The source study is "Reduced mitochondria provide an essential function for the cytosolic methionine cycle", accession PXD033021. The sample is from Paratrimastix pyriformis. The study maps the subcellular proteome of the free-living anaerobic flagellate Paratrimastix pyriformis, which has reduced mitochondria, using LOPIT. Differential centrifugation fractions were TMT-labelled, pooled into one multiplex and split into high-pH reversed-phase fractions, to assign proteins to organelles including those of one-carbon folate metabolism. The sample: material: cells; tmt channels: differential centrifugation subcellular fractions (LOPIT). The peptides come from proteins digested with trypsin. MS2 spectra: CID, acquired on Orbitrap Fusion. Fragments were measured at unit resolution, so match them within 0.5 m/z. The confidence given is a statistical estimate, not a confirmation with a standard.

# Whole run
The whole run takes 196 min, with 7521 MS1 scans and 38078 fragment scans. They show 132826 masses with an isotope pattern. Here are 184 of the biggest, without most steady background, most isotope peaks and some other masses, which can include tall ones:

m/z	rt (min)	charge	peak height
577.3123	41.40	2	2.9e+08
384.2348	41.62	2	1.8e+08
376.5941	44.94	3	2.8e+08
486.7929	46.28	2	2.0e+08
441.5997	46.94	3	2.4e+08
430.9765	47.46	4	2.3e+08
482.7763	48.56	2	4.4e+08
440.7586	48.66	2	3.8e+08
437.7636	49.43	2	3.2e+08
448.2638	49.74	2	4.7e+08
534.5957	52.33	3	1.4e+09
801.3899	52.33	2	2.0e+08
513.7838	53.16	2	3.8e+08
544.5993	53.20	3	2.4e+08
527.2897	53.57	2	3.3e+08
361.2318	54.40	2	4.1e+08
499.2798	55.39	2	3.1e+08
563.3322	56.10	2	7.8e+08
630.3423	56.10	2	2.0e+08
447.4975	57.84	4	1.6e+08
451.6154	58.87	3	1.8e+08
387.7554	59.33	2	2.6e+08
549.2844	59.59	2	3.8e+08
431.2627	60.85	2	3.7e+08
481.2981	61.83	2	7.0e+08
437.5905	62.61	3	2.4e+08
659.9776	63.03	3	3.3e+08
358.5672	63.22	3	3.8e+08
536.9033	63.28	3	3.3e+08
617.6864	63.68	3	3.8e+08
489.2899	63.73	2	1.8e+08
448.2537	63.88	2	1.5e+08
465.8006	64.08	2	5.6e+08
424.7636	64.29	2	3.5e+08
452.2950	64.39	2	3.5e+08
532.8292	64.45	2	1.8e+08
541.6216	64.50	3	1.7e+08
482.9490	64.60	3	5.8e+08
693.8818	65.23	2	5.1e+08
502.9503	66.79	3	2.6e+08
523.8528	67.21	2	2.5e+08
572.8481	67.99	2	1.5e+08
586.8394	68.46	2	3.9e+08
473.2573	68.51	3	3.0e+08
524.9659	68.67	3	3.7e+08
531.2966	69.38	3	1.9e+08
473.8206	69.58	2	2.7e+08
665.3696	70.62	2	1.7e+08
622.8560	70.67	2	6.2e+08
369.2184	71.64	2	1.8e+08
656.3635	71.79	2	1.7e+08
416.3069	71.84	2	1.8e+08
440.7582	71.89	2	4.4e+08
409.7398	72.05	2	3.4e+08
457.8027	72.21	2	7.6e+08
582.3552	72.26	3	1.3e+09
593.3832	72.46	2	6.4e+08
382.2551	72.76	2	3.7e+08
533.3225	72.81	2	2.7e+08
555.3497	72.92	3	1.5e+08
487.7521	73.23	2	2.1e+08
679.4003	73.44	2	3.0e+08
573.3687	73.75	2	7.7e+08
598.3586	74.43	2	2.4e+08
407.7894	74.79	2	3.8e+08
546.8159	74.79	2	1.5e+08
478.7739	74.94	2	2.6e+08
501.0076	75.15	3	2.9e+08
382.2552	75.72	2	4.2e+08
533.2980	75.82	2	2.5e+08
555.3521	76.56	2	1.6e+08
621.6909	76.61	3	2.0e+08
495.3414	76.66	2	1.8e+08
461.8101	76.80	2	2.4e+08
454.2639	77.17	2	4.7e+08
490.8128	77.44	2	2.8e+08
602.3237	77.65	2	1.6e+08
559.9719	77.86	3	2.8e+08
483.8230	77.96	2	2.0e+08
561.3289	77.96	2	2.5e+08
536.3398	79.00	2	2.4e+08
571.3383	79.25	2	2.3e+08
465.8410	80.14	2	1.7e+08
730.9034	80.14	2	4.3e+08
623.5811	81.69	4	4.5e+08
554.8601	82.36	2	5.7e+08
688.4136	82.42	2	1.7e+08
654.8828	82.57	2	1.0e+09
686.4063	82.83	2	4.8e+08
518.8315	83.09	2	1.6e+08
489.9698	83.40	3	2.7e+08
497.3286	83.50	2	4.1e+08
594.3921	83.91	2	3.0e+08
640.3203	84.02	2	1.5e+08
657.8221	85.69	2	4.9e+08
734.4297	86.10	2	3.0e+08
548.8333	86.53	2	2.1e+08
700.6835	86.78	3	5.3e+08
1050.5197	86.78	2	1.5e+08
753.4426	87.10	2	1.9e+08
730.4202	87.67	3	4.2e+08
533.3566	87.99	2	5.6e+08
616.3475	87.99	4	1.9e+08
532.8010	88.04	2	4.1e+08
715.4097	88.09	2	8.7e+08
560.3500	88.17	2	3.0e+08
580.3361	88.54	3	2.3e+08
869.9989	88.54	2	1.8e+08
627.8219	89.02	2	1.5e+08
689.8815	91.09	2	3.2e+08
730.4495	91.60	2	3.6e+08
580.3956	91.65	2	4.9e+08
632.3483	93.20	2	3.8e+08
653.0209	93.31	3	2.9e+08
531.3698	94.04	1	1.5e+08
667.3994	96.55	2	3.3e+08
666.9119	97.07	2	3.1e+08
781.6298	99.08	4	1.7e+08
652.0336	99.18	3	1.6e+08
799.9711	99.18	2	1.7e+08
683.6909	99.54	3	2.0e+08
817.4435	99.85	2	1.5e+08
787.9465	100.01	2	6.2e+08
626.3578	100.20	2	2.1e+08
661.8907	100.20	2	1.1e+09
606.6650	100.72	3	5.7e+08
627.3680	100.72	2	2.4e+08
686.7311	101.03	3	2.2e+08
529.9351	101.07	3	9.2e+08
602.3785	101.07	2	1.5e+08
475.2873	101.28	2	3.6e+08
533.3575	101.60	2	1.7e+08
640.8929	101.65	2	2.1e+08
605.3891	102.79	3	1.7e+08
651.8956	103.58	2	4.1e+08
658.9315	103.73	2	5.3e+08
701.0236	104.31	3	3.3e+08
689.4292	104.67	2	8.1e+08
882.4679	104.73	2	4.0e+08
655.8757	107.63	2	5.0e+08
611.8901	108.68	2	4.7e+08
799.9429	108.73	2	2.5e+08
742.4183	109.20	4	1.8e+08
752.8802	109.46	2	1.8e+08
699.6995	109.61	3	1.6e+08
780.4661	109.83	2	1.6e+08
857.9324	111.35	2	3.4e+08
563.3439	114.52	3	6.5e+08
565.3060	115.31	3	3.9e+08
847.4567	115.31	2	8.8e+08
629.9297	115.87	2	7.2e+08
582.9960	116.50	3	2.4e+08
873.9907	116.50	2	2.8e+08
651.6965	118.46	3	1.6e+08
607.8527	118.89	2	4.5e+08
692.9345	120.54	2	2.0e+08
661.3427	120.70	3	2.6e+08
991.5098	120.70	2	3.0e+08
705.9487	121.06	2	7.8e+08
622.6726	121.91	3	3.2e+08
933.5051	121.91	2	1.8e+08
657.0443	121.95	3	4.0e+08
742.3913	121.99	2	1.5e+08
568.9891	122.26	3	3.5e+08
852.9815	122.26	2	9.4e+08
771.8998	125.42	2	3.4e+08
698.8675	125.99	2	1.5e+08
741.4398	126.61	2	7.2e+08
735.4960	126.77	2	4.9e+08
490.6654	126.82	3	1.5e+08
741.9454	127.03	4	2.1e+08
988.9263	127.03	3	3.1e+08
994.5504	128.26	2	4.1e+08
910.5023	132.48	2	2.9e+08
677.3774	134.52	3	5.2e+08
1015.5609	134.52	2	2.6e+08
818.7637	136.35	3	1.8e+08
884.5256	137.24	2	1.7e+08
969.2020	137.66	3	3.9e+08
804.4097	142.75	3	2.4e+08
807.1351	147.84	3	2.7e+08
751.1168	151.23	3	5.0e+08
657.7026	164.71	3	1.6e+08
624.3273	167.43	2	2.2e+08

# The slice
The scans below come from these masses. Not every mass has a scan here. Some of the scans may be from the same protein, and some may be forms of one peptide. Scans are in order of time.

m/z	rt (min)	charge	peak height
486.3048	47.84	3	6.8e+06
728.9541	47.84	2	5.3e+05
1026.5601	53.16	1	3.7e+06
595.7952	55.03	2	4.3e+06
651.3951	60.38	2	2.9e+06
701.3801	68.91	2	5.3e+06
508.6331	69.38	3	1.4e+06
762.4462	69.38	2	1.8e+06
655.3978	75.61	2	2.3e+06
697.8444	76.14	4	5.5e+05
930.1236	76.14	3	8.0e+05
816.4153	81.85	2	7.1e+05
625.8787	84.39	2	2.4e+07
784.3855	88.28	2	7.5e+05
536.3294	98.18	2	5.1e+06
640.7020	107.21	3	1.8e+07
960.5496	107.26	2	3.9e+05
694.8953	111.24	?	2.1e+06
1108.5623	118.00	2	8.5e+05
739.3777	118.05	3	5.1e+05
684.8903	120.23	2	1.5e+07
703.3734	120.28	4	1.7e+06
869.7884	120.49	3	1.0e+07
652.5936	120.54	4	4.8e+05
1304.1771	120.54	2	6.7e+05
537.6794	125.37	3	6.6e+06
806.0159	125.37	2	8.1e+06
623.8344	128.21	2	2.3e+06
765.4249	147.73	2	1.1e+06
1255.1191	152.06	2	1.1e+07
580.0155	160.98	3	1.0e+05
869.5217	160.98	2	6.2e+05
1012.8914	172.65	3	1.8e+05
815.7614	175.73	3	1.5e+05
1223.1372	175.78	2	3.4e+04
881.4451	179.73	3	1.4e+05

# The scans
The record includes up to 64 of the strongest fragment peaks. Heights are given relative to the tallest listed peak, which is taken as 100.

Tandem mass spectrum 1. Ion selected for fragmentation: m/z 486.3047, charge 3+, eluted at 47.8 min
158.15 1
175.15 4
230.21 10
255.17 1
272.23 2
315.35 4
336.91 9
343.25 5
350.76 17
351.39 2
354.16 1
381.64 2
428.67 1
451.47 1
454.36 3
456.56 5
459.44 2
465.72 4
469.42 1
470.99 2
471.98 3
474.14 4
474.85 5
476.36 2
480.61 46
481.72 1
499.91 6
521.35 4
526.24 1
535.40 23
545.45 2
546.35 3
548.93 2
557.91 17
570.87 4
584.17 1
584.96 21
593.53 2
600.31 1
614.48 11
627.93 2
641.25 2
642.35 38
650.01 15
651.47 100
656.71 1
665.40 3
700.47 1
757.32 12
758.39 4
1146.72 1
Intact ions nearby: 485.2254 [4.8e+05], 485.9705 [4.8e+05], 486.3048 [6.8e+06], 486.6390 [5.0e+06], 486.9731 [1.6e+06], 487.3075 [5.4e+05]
Marked peaks: 175.15 y1, 459.44 y4, 230.21 y4²⁺, 546.35 y5, 757.32 y7, 557.91 y8²⁺, 343.25 b1, 350.76 b2²⁺, 456.56 b4²⁺, 499.91 b5²⁺, 535.40 b6²⁺, 584.96 b7²⁺, 642.35 b8²⁺, 272.23 y2-NH3, 315.35 a1, 480.61 precursor-H2O³⁺, 758.39 y7 iso1
Best match: (tmt)-IK(tmt)PNSAVNR (prob. 0.99)
From: aspartyl aminopeptidase (PAPYR_2883, A0ABQ8UV87)

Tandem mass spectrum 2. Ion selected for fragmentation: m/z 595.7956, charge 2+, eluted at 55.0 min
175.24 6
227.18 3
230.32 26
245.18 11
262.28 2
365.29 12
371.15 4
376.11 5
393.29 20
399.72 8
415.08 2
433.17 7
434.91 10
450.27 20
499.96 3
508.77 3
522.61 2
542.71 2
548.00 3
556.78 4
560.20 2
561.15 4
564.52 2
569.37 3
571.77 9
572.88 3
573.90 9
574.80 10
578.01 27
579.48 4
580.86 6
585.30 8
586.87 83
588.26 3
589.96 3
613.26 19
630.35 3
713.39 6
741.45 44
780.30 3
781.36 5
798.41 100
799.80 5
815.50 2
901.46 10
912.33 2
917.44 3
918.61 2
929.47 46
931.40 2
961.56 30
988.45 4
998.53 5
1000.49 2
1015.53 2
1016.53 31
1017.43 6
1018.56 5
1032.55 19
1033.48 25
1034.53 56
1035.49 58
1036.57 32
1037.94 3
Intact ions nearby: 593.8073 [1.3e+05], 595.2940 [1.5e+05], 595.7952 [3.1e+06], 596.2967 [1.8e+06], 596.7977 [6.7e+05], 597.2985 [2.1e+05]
Marked peaks: 175.24 y1, 262.28 y2, 798.41 y7, 399.72 y7²⁺, 613.26 b3, 929.47 b6, 1016.53 b7, 245.18 y2-NH3, 376.11 y3-NH3, 998.53 b7-H2O, 365.29 a1, 585.30 a3, 713.39 a4, 901.46 a6, 393.29 y3 or b1, 450.27 y4 or b2, 741.45 y6 or b4, 586.87 precursor-H2O²⁺, 1017.43 b7 iso1
Best match: (tmt)-YGYQGMSR (prob. 0.99)
From: Pyrophosphate:fructose 6-phosphate phosphotransferase (PAPYR_7759, A0ABQ8UHM6)

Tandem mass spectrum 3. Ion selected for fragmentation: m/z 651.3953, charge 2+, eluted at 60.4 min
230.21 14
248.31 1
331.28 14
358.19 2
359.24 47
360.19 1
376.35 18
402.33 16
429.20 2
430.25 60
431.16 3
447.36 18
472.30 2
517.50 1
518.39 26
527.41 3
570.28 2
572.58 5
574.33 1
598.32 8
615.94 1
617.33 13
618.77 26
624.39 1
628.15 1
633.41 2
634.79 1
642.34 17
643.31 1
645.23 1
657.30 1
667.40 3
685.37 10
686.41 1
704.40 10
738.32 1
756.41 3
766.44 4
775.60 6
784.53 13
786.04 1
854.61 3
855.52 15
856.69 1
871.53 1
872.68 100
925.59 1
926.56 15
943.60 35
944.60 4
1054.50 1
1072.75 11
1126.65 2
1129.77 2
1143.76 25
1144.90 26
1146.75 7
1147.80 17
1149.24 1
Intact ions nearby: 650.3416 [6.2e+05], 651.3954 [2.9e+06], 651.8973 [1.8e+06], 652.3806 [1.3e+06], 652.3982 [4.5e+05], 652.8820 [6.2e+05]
Marked peaks: 376.35 y1, 447.36 y2, 518.39 y3, 617.33 y4, 704.40 y5, 775.60 y6, 872.68 y7, 943.60 y8, 359.24 b1, 430.25 b2, 527.41 b3, 598.32 b4, 685.37 b5, 784.53 b6, 855.52 b7, 926.56 b8, 358.19 y1-H2O, 429.20 y2-H2O, 854.61 y7-H2O, 667.40 b5-H2O, 766.44 b6-H2O, 331.28 a1, 402.33 a2, 756.41 a6, 642.34 precursor-H2O²⁺, 360.19 b1 iso1, 431.16 b2 iso1, 856.69 b7 iso1, 944.60 y8 iso1
Best match: (tmt)-EAPASVAAK(tmt) (prob. 0.99)
From: Membrane bound O-acyl transferase family protein (PAPYR_6822, A0ABQ8ULN4)

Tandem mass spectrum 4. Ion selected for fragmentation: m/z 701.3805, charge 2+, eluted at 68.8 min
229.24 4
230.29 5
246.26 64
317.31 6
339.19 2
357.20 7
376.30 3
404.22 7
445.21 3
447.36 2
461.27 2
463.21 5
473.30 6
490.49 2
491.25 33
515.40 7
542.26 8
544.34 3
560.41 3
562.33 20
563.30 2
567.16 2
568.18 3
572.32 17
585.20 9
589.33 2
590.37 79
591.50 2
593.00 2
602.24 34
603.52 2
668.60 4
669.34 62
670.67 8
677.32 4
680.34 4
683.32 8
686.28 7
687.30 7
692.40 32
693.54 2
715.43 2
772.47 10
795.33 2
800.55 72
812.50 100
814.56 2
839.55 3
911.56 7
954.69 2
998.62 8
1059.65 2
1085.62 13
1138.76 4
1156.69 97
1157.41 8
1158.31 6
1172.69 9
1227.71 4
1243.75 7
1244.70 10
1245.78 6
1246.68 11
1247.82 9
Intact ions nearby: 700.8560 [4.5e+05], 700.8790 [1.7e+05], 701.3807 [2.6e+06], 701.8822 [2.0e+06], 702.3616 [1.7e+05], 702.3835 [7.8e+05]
Marked peaks: 246.26 y2, 602.24 y6, 715.43 y7, 812.50 y8, 911.56 y9, 998.62 y10, 1085.62 y11, 317.31 b1, 404.22 b2, 491.25 b3, 590.37 b4, 687.30 b5, 800.55 b6, 954.69 b8, 1156.69 b10, 1227.71 b11, 229.24 y2-NH3, 473.30 b3-H2O, 572.32 b4-H2O, 669.34 b5-H2O, 1138.76 b10-H2O, 376.30 a2, 562.33 a4, 772.47 a6, 692.40 precursor-H2O²⁺, 591.50 b4 iso1
Best match: (tmt)-SSSVPIPGSDAR (prob. 0.99)
From: Pyrophosphate:fructose 6-phosphate phosphotransferase (PAPYR_7759, A0ABQ8UHM6)

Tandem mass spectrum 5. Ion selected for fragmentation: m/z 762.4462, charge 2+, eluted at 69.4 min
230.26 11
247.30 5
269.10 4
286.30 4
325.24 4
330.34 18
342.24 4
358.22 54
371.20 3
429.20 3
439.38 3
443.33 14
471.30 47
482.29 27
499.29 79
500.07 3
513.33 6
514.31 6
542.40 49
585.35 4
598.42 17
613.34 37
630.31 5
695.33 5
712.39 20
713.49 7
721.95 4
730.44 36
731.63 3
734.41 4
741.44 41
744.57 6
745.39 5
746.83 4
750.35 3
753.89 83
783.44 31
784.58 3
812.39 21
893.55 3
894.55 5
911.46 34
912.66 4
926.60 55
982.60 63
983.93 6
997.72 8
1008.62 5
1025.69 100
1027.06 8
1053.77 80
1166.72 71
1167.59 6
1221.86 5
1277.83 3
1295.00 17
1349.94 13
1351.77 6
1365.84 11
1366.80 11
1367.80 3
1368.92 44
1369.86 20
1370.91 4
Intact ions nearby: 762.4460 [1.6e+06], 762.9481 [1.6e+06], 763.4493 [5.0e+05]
Marked peaks: 499.29 y4, 598.42 y5, 712.39 y6, 783.44 y7, 911.46 y8, 982.60 y9, 1053.77 y10, 1166.72 y11, 358.22 b1, 471.30 b2, 542.40 b3, 613.34 b4, 741.44 b5, 812.39 b6, 926.60 b7, 1025.69 b8, 1221.86 b10, 1349.94 b11, 482.29 y4-NH3, 695.33 y6-NH3, 893.55 y8-H2O, 894.55 y8-NH3, 1008.62 b8-NH3, 330.34 a1, 443.33 a2, 514.31 a3, 585.35 a4, 997.72 a8, 753.89 precursor-H2O²⁺, 1167.59 y11 iso1
Best match: (tmt)-QLAAQANVPVQR (prob. 0.99)
From: aspartyl aminopeptidase (PAPYR_2883, A0ABQ8UV87)

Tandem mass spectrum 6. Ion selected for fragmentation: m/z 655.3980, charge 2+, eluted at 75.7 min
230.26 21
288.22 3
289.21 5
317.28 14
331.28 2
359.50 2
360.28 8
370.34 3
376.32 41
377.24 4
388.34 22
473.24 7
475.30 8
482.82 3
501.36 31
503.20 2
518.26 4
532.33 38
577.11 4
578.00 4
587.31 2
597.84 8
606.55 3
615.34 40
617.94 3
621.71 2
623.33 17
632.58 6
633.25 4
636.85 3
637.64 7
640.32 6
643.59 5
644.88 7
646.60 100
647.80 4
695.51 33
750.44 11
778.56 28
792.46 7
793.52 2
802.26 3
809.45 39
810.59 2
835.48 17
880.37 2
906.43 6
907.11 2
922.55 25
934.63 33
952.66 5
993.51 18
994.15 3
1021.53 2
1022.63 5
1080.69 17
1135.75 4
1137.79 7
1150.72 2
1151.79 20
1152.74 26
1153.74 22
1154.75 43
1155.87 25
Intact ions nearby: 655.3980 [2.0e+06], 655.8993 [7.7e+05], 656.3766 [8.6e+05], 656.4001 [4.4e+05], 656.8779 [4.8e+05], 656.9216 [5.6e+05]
Marked peaks: 376.32 y1, 475.30 y2, 532.33 y3, 695.51 y4, 809.45 y5, 922.55 y6, 993.51 y7, 317.28 b1, 388.34 b2, 501.36 b3, 615.34 b4, 778.56 b5, 835.48 b6, 934.63 b7, 792.46 y5-NH3, 370.34 b2-H2O, 289.21 a1, 360.28 a2, 473.24 a3, 750.44 a5, 646.60 precursor-H2O²⁺, 377.24 y1 iso1, 793.52 y5-NH3 iso1, 810.59 y5 iso1
Best match: (tmt)-SALNYGVK(tmt) (prob. 0.99)
From: Pyrophosphate:fructose 6-phosphate phosphotransferase (PAPYR_7759, A0ABQ8UHM6)

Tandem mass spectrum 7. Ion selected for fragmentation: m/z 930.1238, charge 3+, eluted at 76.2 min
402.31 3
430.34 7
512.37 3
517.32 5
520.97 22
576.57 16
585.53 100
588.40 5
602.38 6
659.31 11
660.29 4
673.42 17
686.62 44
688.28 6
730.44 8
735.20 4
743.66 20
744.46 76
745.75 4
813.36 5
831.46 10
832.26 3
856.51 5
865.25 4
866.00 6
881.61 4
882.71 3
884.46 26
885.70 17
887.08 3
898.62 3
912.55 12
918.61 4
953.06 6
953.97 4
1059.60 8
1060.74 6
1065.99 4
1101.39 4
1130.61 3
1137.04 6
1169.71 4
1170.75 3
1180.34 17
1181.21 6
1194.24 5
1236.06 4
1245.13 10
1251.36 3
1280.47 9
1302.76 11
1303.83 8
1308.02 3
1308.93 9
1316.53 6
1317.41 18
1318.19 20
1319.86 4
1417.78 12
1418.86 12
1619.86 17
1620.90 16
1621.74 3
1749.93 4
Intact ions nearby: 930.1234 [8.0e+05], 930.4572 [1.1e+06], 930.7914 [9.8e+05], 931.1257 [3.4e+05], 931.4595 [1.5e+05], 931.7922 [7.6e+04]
Marked peaks: 688.28 y7, 884.46 y9, 520.97 y10²⁺, 585.53 y11²⁺, 686.62 y13²⁺, 1101.39 y21²⁺, 1180.34 y23²⁺, 430.34 b2, 517.32 b3, 588.40 b4, 659.31 b5, 730.44 b6, 831.46 b7, 1059.60 b9, 1302.76 b11, 1417.78 b12, 1619.86 b14, 953.06 b16²⁺, 1194.24 b21²⁺, 1308.02 b24²⁺, 512.37 y5-H2O, 856.51 y16-H2O²⁺, 912.55 b8-H2O, 743.66 y14²⁺ or b13-H2O²⁺, 660.29 b5 iso1, 832.26 b7 iso1, 1060.74 b9 iso1, 1303.83 b11 iso1, 1418.86 b12 iso1, 1620.90 b14 iso1
Best match: (tmt)-AESAAATVEQDDSDERPVASQLGGR (prob. 0.99)
From: Ribosomal RNA-processing protein 42 (PAPYR_3831, A0ABQ8URE8)

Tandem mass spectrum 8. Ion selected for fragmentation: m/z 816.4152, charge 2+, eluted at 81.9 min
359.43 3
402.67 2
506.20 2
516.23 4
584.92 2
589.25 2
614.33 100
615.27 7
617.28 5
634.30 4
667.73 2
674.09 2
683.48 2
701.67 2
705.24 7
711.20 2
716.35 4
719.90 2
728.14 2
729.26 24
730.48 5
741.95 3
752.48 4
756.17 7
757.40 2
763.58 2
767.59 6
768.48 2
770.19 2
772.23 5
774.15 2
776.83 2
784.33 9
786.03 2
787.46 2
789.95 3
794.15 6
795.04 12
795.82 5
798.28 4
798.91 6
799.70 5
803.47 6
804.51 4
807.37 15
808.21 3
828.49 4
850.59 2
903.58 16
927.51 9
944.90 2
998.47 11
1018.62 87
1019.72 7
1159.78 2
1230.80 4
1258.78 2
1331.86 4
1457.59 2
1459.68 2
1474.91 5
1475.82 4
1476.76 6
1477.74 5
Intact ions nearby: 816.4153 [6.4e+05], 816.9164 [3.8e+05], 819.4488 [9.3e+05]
Marked peaks: none
Best match: unidentified

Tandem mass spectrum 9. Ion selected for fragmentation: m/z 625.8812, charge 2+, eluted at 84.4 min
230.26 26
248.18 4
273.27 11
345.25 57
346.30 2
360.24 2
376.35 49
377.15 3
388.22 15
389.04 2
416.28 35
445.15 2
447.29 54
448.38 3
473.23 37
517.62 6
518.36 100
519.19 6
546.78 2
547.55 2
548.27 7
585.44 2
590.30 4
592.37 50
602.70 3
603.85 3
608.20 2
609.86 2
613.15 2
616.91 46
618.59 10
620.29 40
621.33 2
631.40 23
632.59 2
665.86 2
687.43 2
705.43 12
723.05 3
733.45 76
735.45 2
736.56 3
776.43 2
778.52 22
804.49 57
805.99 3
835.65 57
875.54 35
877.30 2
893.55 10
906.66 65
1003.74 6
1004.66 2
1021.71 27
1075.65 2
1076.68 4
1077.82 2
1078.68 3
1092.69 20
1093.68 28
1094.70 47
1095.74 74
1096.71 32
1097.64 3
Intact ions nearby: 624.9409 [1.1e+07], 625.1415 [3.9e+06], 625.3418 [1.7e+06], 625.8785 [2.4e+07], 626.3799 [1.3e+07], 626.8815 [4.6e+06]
Marked peaks: 376.35 y1, 447.29 y2, 518.36 y3, 631.40 y4, 778.52 y5, 835.65 y6, 906.66 y7, 345.25 b1, 416.28 b2, 473.23 b3, 620.29 b4, 733.45 b5, 804.49 b6, 875.54 b7, 388.22 a2, 705.43 a5, 616.91 precursor-H2O²⁺, 448.38 y2 iso1, 519.19 y3 iso1, 621.33 b4 iso1, 632.59 y4 iso1
Best match: (tmt)-DAGFIAAK(tmt) (prob. 0.99)
From: Pyrophosphate:fructose 6-phosphate phosphotransferase (PAPYR_7759, A0ABQ8UHM6)

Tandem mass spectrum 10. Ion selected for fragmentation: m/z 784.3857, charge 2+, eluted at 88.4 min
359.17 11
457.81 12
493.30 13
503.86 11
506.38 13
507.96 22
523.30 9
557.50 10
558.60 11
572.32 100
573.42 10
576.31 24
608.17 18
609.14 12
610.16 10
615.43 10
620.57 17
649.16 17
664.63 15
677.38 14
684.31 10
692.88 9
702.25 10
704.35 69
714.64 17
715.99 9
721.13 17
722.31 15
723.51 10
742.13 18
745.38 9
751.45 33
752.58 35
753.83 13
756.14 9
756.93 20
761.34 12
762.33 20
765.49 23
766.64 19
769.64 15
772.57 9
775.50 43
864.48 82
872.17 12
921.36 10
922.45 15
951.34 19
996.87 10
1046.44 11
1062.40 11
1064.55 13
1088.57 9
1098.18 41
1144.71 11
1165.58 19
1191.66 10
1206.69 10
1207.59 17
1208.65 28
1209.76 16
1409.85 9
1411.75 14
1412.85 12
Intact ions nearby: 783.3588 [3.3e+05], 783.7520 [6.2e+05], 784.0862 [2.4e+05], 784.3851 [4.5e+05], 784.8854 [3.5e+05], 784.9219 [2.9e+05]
Marked peaks: 704.35 y6, 1062.40 y9, 1191.66 y10, 506.38 b2, 620.57 b3, 864.48 b5, 951.34 b6, 1064.55 b7, 1165.58 b8, 1046.44 b7-H2O, 775.50 precursor-H2O²⁺
Best match: (tmt)-FENEDSITPMR (prob. 0.99)
From: Serine/threonine-protein phosphatase (PAPYR_4335, A0ABQ8UQI0)

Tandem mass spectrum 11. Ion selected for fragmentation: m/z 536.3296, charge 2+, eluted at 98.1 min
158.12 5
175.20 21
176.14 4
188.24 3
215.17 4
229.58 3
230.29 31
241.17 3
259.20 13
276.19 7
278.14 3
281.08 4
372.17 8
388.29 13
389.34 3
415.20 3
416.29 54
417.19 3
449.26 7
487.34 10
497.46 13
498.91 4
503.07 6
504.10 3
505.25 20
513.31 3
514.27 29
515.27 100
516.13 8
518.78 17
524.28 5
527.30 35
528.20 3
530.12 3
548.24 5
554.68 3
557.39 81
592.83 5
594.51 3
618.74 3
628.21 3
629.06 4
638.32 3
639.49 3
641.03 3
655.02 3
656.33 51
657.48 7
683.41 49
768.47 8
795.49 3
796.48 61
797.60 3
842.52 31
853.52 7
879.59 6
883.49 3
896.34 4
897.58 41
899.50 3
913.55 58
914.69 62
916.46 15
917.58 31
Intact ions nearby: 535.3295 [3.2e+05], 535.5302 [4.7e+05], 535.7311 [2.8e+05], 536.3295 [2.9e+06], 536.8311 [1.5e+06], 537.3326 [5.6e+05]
Marked peaks: 175.20 y1, 276.19 y2, 557.39 y5, 656.33 y6, 416.29 b1, 515.27 b2, 683.41 b4, 796.48 b5, 897.58 b6, 158.12 y1-NH3, 259.20 y2-NH3, 638.32 y6-H2O, 639.49 y6-NH3, 497.46 b2-H2O, 594.51 b3-H2O, 879.59 b6-H2O, 388.29 a1, 487.34 a2, 768.47 a5, 527.30 precursor-H2O²⁺, 417.19 b1 iso1, 516.13 b2 iso1, 657.48 y6 iso1, 797.60 b5 iso1
Best match: (tmt)-WVPALTR (prob. 0.99)
From: Membrane bound O-acyl transferase family protein (PAPYR_6822, A0ABQ8ULN4)

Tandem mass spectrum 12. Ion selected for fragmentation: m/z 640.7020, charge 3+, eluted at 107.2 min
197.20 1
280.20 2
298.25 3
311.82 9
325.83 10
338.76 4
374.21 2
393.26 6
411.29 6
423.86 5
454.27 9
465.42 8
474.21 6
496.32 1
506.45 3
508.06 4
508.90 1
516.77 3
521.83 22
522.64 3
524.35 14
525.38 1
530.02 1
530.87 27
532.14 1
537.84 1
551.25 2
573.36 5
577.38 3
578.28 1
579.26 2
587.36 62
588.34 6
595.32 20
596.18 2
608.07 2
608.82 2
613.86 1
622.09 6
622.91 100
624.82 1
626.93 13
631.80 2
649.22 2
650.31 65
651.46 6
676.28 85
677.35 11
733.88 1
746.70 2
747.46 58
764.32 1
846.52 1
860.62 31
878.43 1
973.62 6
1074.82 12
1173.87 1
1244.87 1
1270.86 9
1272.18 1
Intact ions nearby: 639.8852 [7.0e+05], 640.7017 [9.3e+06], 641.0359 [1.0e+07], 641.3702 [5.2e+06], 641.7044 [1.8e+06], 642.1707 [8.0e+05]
Marked peaks: 393.26 y3, 676.28 y6, 338.76 y6²⁺, 860.62 y8, 973.62 y9, 1074.82 y10, 1270.86 y12, 454.27 b2, 650.31 b4, 325.83 b4²⁺, 423.86 b6²⁺, 474.21 b7²⁺, 530.87 b8²⁺, 622.91 b10²⁺, 626.93 y12-H2O²⁺, 465.42 b7-H2O²⁺, 521.83 b8-H2O²⁺, 587.36 y11²⁺ or b9²⁺, 747.46 y7 or b5, 651.46 b4 iso1, 677.35 y6 iso1
Best match: (tmt)-SHPVPVTLLAPADFAR (prob. 0.99)
From: Sulfurtransferase (PAPYR_10709, A0ABQ8U5C7)

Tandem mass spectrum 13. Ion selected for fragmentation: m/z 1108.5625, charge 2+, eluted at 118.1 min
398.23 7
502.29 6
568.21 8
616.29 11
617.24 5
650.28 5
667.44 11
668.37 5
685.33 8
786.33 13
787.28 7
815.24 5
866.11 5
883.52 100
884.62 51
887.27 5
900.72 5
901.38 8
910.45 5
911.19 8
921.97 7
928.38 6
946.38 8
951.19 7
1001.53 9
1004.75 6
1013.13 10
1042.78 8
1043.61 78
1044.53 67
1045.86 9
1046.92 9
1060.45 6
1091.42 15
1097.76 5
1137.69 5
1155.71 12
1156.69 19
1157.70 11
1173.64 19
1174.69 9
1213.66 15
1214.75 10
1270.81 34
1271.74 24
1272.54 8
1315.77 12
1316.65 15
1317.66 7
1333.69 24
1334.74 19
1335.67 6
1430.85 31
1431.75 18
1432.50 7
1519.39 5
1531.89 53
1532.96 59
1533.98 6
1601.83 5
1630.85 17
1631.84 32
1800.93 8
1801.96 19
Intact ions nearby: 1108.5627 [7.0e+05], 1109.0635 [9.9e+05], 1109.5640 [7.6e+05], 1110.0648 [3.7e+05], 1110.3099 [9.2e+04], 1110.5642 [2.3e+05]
Marked peaks: 502.29 y4, 616.29 y5, 883.52 y8, 1043.61 y9, 1156.69 y10, 1213.66 y11, 1270.81 y12, 1430.85 y13, 1531.89 y14, 1630.85 y15, 1800.93 y17, 901.38 y17²⁺, 685.33 b7, 1060.45 b11, 1173.64 b12, 1333.69 b13, 398.23 b4-H2O, 667.44 b7-H2O, 928.38 b9-H2O, 1155.71 b12-H2O, 1315.77 b13-H2O, 1316.65 b13-NH3, 1801.96 a18, 786.33 y7 or b8, 617.24 y5 iso1, 884.62 y8 iso1, 1157.70 y10 iso1, 1174.69 b12 iso1, 1214.75 y11 iso1, 1271.74 y12 iso1, 1317.66 b13-NH3 iso1, 1334.74 b13 iso1, 1431.75 y13 iso1, 1532.96 y14 iso1
Best match: NTTVGIVTC(cam)GGIC(cam)PGLNDVIR (prob. 0.99)
From: Pyrophosphate:fructose 6-phosphate phosphotransferase (PAPYR_7759, A0ABQ8UHM6)

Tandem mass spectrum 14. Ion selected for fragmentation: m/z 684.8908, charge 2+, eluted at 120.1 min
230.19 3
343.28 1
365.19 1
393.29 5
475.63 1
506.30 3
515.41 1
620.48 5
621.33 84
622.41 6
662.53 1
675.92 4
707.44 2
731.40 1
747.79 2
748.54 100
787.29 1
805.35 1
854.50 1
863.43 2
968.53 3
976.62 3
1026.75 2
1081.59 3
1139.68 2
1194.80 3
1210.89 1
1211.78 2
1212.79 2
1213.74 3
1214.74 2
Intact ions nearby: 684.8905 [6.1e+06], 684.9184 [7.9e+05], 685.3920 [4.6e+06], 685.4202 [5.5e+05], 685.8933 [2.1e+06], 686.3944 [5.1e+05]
Marked peaks: 748.54 y6, 976.62 y8, 393.29 b1, 506.30 b2, 621.33 b3, 968.53 b6, 1081.59 b7, 1194.80 b8, 675.92 precursor-H2O²⁺, 622.41 b3 iso1
Best match: (tmt)-YIDPSYLIR (prob. 0.99)
From: Pyrophosphate:fructose 6-phosphate phosphotransferase (PAPYR_7759, A0ABQ8UHM6)

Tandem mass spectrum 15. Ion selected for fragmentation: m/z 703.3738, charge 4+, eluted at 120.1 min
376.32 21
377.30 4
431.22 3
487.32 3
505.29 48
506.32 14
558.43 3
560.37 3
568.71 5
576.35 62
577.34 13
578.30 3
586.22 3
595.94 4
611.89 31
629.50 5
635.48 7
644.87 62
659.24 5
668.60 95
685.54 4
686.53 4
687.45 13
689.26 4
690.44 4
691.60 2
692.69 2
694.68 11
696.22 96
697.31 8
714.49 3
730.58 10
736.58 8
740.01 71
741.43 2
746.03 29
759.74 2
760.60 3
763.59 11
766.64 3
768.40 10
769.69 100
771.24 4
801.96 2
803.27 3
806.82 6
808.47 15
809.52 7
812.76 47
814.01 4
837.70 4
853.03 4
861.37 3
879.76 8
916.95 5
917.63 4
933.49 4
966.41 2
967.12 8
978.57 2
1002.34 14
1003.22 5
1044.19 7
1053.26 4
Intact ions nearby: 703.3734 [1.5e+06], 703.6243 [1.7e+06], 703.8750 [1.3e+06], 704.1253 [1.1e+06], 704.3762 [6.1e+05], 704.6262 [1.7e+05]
Marked peaks: 376.32 y1, 505.29 y2, 576.35 y3, 808.47 y5, 978.57 y7, 933.49 b7, 768.40 b12²⁺, 916.95 b15²⁺, 611.89 b15³⁺, 644.87 b16³⁺, 1002.34 b17²⁺, 668.60 b17³⁺, 746.03 b19³⁺, 769.69 b20³⁺, 812.76 b21³⁺, 377.30 y1 iso1, 506.32 y2 iso1, 577.34 y3 iso1, 809.52 y5 iso1
Best match: (tmt)-ADVALAYWAAHHPAEVATMAEK(tmt) (prob. 0.99)
From: Pyrophosphate:fructose 6-phosphate phosphotransferase (PAPYR_7759, A0ABQ8UHM6)

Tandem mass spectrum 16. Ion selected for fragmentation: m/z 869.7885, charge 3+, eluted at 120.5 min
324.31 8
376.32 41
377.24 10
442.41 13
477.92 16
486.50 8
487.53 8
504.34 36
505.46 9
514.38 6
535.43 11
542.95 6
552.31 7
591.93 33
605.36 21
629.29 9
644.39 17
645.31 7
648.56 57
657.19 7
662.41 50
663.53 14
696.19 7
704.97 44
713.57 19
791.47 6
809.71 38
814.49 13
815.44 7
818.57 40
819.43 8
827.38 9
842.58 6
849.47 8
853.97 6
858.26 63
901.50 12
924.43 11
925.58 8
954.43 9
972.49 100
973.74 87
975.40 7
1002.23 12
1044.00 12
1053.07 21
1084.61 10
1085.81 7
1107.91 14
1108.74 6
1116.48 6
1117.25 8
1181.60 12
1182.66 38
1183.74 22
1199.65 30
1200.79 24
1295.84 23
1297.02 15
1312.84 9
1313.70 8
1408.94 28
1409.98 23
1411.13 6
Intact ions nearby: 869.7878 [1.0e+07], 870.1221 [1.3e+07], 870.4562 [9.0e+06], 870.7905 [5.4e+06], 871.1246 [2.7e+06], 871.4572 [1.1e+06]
Marked peaks: 376.32 y1, 504.34 y2, 605.36 y3, 662.41 y4, 924.43 y6, 1084.61 y7, 542.95 y7²⁺, 1199.65 y8, 713.57 y10²⁺, 818.57 y12²⁺, 853.97 y13²⁺, 514.38 b3, 629.29 b4, 814.49 b6, 901.50 b7, 972.49 b8, 535.43 b9²⁺, 1182.66 b10, 591.93 b10²⁺, 1295.84 b11, 648.56 b11²⁺, 1408.94 b12, 704.97 b12²⁺, 842.58 b14²⁺, 973.74 b16²⁺, 1002.23 b17²⁺, 644.39 y4-H2O, 791.47 y5-H2O, 1181.60 y8-H2O, 954.43 b8-H2O, 809.71 y12-H2O²⁺ or y5, 377.24 y1 iso1, 505.46 y2 iso1, 645.31 y4-H2O iso1, 663.53 y4 iso1, 815.44 b6 iso1, 925.58 y6 iso1, 1085.81 y7 iso1, 1183.74 b10 iso1, 1200.79 y8 iso1, 1297.02 b11 iso1, 1409.98 b12 iso1
Best match: (tmt)-QGVDGQSAPILIDC(cam)DFGTQK(tmt) (prob. 0.99)
From: Sulfurtransferase (PAPYR_10709, A0ABQ8U5C7)

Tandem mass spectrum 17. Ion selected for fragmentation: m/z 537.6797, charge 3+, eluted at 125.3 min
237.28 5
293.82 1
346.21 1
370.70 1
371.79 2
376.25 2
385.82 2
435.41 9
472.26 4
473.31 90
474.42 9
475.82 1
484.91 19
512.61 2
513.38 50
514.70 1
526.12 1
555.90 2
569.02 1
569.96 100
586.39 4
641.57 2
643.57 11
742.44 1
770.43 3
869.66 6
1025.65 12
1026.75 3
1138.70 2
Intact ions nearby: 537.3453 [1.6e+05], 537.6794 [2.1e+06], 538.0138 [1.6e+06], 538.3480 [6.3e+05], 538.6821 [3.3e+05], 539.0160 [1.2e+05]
Marked peaks: 376.25 y1, 473.31 y2, 237.28 y2²⁺, 643.57 y4, 770.43 b5, 869.66 b6, 435.41 b6²⁺, 484.91 b7²⁺, 1138.70 b9, 569.96 b9²⁺, 513.38 y8²⁺ or b8²⁺, 1025.65 y8 or b8, 474.42 y2 iso1
Best match: (tmt)-QLDIAVVGIPK(tmt) (prob. 0.99)
From: Pyrophosphate:fructose 6-phosphate phosphotransferase (PAPYR_7759, A0ABQ8UHM6)

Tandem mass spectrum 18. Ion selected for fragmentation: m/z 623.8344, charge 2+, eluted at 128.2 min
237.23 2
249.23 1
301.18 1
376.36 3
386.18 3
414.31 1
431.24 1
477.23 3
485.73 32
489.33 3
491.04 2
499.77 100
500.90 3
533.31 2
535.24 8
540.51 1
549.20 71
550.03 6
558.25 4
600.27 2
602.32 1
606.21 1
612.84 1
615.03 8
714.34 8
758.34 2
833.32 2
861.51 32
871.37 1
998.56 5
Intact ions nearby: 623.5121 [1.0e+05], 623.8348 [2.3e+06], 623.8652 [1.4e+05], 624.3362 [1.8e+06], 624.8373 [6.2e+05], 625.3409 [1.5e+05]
Marked peaks: 386.18 y3, 714.34 b4, 861.51 b5, 998.56 b6, 499.77 b6²⁺, 549.20 b7²⁺, 615.03 precursor-H2O²⁺
Best match: (tmt)-ALWNFHVM (prob. 0.99)
From: Sulfurtransferase (PAPYR_10709, A0ABQ8U5C7)

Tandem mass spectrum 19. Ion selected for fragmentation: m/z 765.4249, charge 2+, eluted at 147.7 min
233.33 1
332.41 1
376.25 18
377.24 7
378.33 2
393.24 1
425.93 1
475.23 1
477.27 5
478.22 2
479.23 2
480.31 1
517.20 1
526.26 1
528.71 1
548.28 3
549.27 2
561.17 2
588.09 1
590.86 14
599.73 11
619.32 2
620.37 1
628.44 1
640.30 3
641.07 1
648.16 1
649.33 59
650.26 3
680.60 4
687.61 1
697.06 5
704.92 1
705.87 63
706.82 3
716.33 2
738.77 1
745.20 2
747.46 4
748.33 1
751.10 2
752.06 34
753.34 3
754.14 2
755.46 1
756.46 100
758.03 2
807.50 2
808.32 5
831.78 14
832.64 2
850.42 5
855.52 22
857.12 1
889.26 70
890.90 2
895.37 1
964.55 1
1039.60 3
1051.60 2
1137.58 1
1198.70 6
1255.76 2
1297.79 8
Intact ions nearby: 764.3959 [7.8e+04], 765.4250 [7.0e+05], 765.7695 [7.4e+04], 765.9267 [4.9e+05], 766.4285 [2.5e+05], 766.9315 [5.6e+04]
Marked peaks: 680.60 y6, 850.42 b6, 1051.60 b8, 1198.70 b9, 1297.79 b10, 548.28 y5-H2O, 756.46 precursor-H2O²⁺
Best match: (tmt)-YSTGLVNSFVLT (prob. 0.98)
From: aspartyl aminopeptidase (PAPYR_2883, A0ABQ8UV87)

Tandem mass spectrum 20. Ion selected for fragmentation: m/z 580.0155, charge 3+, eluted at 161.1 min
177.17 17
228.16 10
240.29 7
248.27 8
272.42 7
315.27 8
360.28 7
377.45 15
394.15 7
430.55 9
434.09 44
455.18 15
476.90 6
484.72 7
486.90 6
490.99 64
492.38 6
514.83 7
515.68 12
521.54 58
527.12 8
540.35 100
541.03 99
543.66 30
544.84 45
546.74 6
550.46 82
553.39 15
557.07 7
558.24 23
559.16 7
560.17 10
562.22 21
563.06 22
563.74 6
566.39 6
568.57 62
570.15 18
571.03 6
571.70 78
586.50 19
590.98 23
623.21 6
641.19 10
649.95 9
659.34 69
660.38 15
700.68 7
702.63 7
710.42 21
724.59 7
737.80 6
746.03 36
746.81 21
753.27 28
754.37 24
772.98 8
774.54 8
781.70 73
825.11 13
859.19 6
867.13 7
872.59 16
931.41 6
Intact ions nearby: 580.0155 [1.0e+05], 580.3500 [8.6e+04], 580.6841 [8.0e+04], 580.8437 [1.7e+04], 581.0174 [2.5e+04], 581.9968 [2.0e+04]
Marked peaks: 177.17 y2, 248.27 y3, 558.24 y7, 659.34 y8, 872.59 y10, 377.45 b5²⁺, 434.09 b6²⁺, 490.99 b7²⁺, 540.35 b8²⁺, 590.98 b9²⁺, 710.42 b12²⁺, 746.03 b13²⁺, 781.70 b14²⁺, 825.11 b15²⁺, 559.16 y7 iso1, 660.38 y8 iso1
Best match: (tmt)-TVLPLLNVTPAAAASA (prob. 0.99)
From: Ribosomal RNA-processing protein 42 (PAPYR_3831, A0ABQ8URE8)

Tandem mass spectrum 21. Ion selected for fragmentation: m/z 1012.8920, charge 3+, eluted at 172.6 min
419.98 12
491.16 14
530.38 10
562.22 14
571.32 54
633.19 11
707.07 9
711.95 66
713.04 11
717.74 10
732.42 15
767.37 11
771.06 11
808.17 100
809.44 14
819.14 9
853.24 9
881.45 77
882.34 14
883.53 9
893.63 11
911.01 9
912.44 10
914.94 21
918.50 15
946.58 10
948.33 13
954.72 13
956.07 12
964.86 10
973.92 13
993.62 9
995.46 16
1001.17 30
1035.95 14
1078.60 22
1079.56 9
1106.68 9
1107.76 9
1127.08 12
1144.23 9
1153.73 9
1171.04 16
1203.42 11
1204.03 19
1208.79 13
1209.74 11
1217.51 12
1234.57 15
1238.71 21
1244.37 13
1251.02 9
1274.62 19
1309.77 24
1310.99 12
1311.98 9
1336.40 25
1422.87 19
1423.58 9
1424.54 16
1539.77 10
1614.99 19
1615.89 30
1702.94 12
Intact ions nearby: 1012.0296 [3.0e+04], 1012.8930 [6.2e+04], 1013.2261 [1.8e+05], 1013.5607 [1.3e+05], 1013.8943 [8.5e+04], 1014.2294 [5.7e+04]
Marked peaks: 419.98 y4, 491.16 y5, 562.22 y6, 633.19 y7, 732.42 y8, 1208.79 y12, 1614.99 y16, 808.17 y16²⁺, 1001.17 y20²⁺, 571.32 b3, 767.37 b5, 881.45 b6, 1106.68 b9, 711.95 b12²⁺, 809.44 b14²⁺, 914.94 b16²⁺, 1144.23 b20-H2O²⁺, 1078.60 y22²⁺ or a9, 1422.87 b12 or b27-H2O²⁺, 882.34 b6 iso1, 1209.74 y12 iso1
Best match: (tmt)-ELVPVNPGATQSPPVIFESLVAAASTGR (prob. 0.90)
From: Uncharacterized protein (PAPYR_10143, A0ABQ8UCB1)

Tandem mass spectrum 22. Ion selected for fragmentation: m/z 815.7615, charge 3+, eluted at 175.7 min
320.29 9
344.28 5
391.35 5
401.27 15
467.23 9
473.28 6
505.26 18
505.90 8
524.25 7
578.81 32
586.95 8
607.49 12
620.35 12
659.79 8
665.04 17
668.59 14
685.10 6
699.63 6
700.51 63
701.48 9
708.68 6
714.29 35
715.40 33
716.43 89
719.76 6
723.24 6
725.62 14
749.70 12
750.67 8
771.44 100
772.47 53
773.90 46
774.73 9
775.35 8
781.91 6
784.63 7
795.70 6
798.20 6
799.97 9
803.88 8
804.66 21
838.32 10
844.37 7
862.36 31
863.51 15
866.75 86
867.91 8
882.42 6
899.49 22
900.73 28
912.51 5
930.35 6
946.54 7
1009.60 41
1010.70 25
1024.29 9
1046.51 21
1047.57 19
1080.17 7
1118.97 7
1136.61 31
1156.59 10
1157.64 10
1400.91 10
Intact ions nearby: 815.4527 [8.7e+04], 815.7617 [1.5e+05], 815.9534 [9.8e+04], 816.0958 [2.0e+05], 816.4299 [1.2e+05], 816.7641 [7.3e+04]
Marked peaks: 401.27 y3, 714.29 y6, 771.44 y7, 899.49 y8, 1046.51 y9, 524.25 y9²⁺, 930.35 y16²⁺, 344.28 b1, 862.36 b5, 1009.60 b6, 505.26 b6²⁺, 1156.59 b7, 578.81 b7²⁺, 607.49 b8²⁺, 665.04 b9²⁺, 700.51 b10²⁺, 773.90 b11²⁺, 838.32 b12²⁺, 866.75 b13²⁺, 882.42 y8-NH3, 844.37 b5-H2O, 772.47 y7 iso1, 863.51 b5 iso1, 1010.70 b6 iso1
Best match: (tmt)-NLEYLFFGDAFQGPSELLR (prob. 0.99)
From: Rab-GAP TBC domain-containing protein (PAPYR_7853, A0ABQ8UHL5)

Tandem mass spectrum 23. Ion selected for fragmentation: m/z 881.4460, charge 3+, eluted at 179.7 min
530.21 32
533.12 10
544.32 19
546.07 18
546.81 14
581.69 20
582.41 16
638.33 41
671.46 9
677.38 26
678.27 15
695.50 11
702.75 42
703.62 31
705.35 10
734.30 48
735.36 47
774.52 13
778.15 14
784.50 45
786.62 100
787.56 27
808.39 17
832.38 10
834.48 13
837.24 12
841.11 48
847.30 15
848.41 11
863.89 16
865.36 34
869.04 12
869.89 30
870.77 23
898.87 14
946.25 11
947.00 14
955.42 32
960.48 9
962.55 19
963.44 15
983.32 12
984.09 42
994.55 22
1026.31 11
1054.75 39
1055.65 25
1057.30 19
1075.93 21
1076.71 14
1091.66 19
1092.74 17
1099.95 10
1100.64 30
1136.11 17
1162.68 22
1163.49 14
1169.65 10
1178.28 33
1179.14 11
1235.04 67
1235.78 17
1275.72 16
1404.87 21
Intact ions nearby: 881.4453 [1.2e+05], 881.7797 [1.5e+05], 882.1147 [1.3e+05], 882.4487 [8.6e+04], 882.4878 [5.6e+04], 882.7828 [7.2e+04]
Marked peaks: 530.21 y4, 677.38 y5, 734.30 y6, 962.55 y8, 533.12 b3, 774.52 b5, 1091.66 b8, 1162.68 b9, 1275.72 b10, 638.33 b10²⁺, 1404.87 b11, 702.75 b11²⁺, 784.50 b12²⁺, 841.11 b13²⁺, 898.87 b14²⁺, 955.42 b15²⁺, 1057.30 b17²⁺, 1178.28 b19²⁺, 1235.04 b20²⁺, 946.25 b15-H2O²⁺, 678.27 y5 iso1, 1163.49 b9 iso1
Best match: (tmt)-MDGLQDMAALEYLDLGFNQIR (prob. 0.99)
From: Rab-GAP TBC domain-containing protein (PAPYR_7853, A0ABQ8UHL5)

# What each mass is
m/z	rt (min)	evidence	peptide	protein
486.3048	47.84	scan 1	(tmt)-IK(tmt)PNSAVNR	aspartyl aminopeptidase (A0ABQ8UV87)
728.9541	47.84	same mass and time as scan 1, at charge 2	(tmt)-IK(tmt)PNSAVNR	aspartyl aminopeptidase (A0ABQ8UV87)
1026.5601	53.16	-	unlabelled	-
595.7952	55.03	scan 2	(tmt)-YGYQGMSR	Pyrophosphate:fructose 6-phosphate phosphotransferase (A0ABQ8UHM6)
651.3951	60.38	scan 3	(tmt)-EAPASVAAK(tmt)	Membrane bound O-acyl transferase family protein (A0ABQ8ULN4)
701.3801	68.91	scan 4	(tmt)-SSSVPIPGSDAR	Pyrophosphate:fructose 6-phosphate phosphotransferase (A0ABQ8UHM6)
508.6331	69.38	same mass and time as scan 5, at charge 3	(tmt)-QLAAQANVPVQR	aspartyl aminopeptidase (A0ABQ8UV87)
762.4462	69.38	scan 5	(tmt)-QLAAQANVPVQR	aspartyl aminopeptidase (A0ABQ8UV87)
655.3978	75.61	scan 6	(tmt)-SALNYGVK(tmt)	Pyrophosphate:fructose 6-phosphate phosphotransferase (A0ABQ8UHM6)
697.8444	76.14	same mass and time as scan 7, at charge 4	(tmt)-AESAAATVEQDDSDERPVASQLGGR	Ribosomal RNA-processing protein 42 (A0ABQ8URE8)
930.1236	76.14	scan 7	(tmt)-AESAAATVEQDDSDERPVASQLGGR	Ribosomal RNA-processing protein 42 (A0ABQ8URE8)
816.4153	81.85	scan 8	unlabelled	-
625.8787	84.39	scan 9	(tmt)-DAGFIAAK(tmt)	Pyrophosphate:fructose 6-phosphate phosphotransferase (A0ABQ8UHM6)
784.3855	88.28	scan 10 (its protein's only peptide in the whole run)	(tmt)-FENEDSITPMR	Serine/threonine-protein phosphatase (A0ABQ8UQI0) (rests on one peptide)
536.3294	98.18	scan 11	(tmt)-WVPALTR	Membrane bound O-acyl transferase family protein (A0ABQ8ULN4)
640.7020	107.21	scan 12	(tmt)-SHPVPVTLLAPADFAR	Sulfurtransferase (A0ABQ8U5C7)
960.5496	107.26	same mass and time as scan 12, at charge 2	(tmt)-SHPVPVTLLAPADFAR	Sulfurtransferase (A0ABQ8U5C7)
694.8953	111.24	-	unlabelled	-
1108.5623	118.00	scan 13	NTTVGIVTC(cam)GGIC(cam)PGLNDVIR	Pyrophosphate:fructose 6-phosphate phosphotransferase (A0ABQ8UHM6)
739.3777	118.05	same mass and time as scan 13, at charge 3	NTTVGIVTC(cam)GGIC(cam)PGLNDVIR	Pyrophosphate:fructose 6-phosphate phosphotransferase (A0ABQ8UHM6)
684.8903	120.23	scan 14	(tmt)-YIDPSYLIR	Pyrophosphate:fructose 6-phosphate phosphotransferase (A0ABQ8UHM6)
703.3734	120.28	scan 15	(tmt)-ADVALAYWAAHHPAEVATMAEK(tmt)	Pyrophosphate:fructose 6-phosphate phosphotransferase (A0ABQ8UHM6)
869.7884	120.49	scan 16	(tmt)-QGVDGQSAPILIDC(cam)DFGTQK(tmt)	Sulfurtransferase (A0ABQ8U5C7)
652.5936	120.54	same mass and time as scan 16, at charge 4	(tmt)-QGVDGQSAPILIDC(cam)DFGTQK(tmt)	Sulfurtransferase (A0ABQ8U5C7)
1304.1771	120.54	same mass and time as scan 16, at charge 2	(tmt)-QGVDGQSAPILIDC(cam)DFGTQK(tmt)	Sulfurtransferase (A0ABQ8U5C7)
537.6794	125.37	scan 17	(tmt)-QLDIAVVGIPK(tmt)	Pyrophosphate:fructose 6-phosphate phosphotransferase (A0ABQ8UHM6)
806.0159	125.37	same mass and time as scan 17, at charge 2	(tmt)-QLDIAVVGIPK(tmt)	Pyrophosphate:fructose 6-phosphate phosphotransferase (A0ABQ8UHM6)
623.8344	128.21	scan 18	(tmt)-ALWNFHVM	Sulfurtransferase (A0ABQ8U5C7)
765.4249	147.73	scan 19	(tmt)-YSTGLVNSFVLT	aspartyl aminopeptidase (A0ABQ8UV87)
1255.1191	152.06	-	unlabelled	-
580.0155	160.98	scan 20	(tmt)-TVLPLLNVTPAAAASA	Ribosomal RNA-processing protein 42 (A0ABQ8URE8)
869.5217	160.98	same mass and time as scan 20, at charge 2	(tmt)-TVLPLLNVTPAAAASA	Ribosomal RNA-processing protein 42 (A0ABQ8URE8)
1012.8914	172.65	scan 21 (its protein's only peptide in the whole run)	(tmt)-ELVPVNPGATQSPPVIFESLVAAASTGR	Uncharacterized protein (A0ABQ8UCB1) (rests on one peptide)
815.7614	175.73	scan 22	(tmt)-NLEYLFFGDAFQGPSELLR	Rab-GAP TBC domain-containing protein (A0ABQ8UHL5)
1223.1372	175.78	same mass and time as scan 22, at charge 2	(tmt)-NLEYLFFGDAFQGPSELLR	Rab-GAP TBC domain-containing protein (A0ABQ8UHL5)
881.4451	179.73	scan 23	(tmt)-MDGLQDMAALEYLDLGFNQIR	Rab-GAP TBC domain-containing protein (A0ABQ8UHL5)

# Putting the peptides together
- Scans 1, 5 and 19: 3 peptides of aspartyl aminopeptidase (PAPYR_2883, A0ABQ8UV87). These scans cover residues 87-95 and 349-372 of its 445 residues.
- Scans 2, 4, 6, 9, 13, 14, 15 and 17: 8 peptides of Pyrophosphate:fructose 6-phosphate phosphotransferase (PAPYR_7759, A0ABQ8UHM6). These scans cover residues 3-14, 143-163, 168-175, 182-189, 260-270, 319-326, 390-411 and 520-528 of its 599 residues.
- Scans 3 and 11: 2 peptides of Membrane bound O-acyl transferase family protein (PAPYR_6822, A0ABQ8ULN4). These scans cover residues 246-252 and 529-537 of its 539 residues.
- Scans 7 and 20: 2 peptides of Ribosomal RNA-processing protein 42 (PAPYR_3831, A0ABQ8URE8). These scans cover residues 73-97 and 397-412 of its 412 residues.
- Scans 12, 16 and 18: 3 peptides of Sulfurtransferase (PAPYR_10709, A0ABQ8U5C7). These scans cover residues 113-132, 210-225 and 251-258 of its 530 residues.
- Scans 22 and 23: 2 peptides of Rab-GAP TBC domain-containing protein (PAPYR_7853, A0ABQ8UHL5). These scans cover residues 492-510 and 798-818 of its 4753 residues.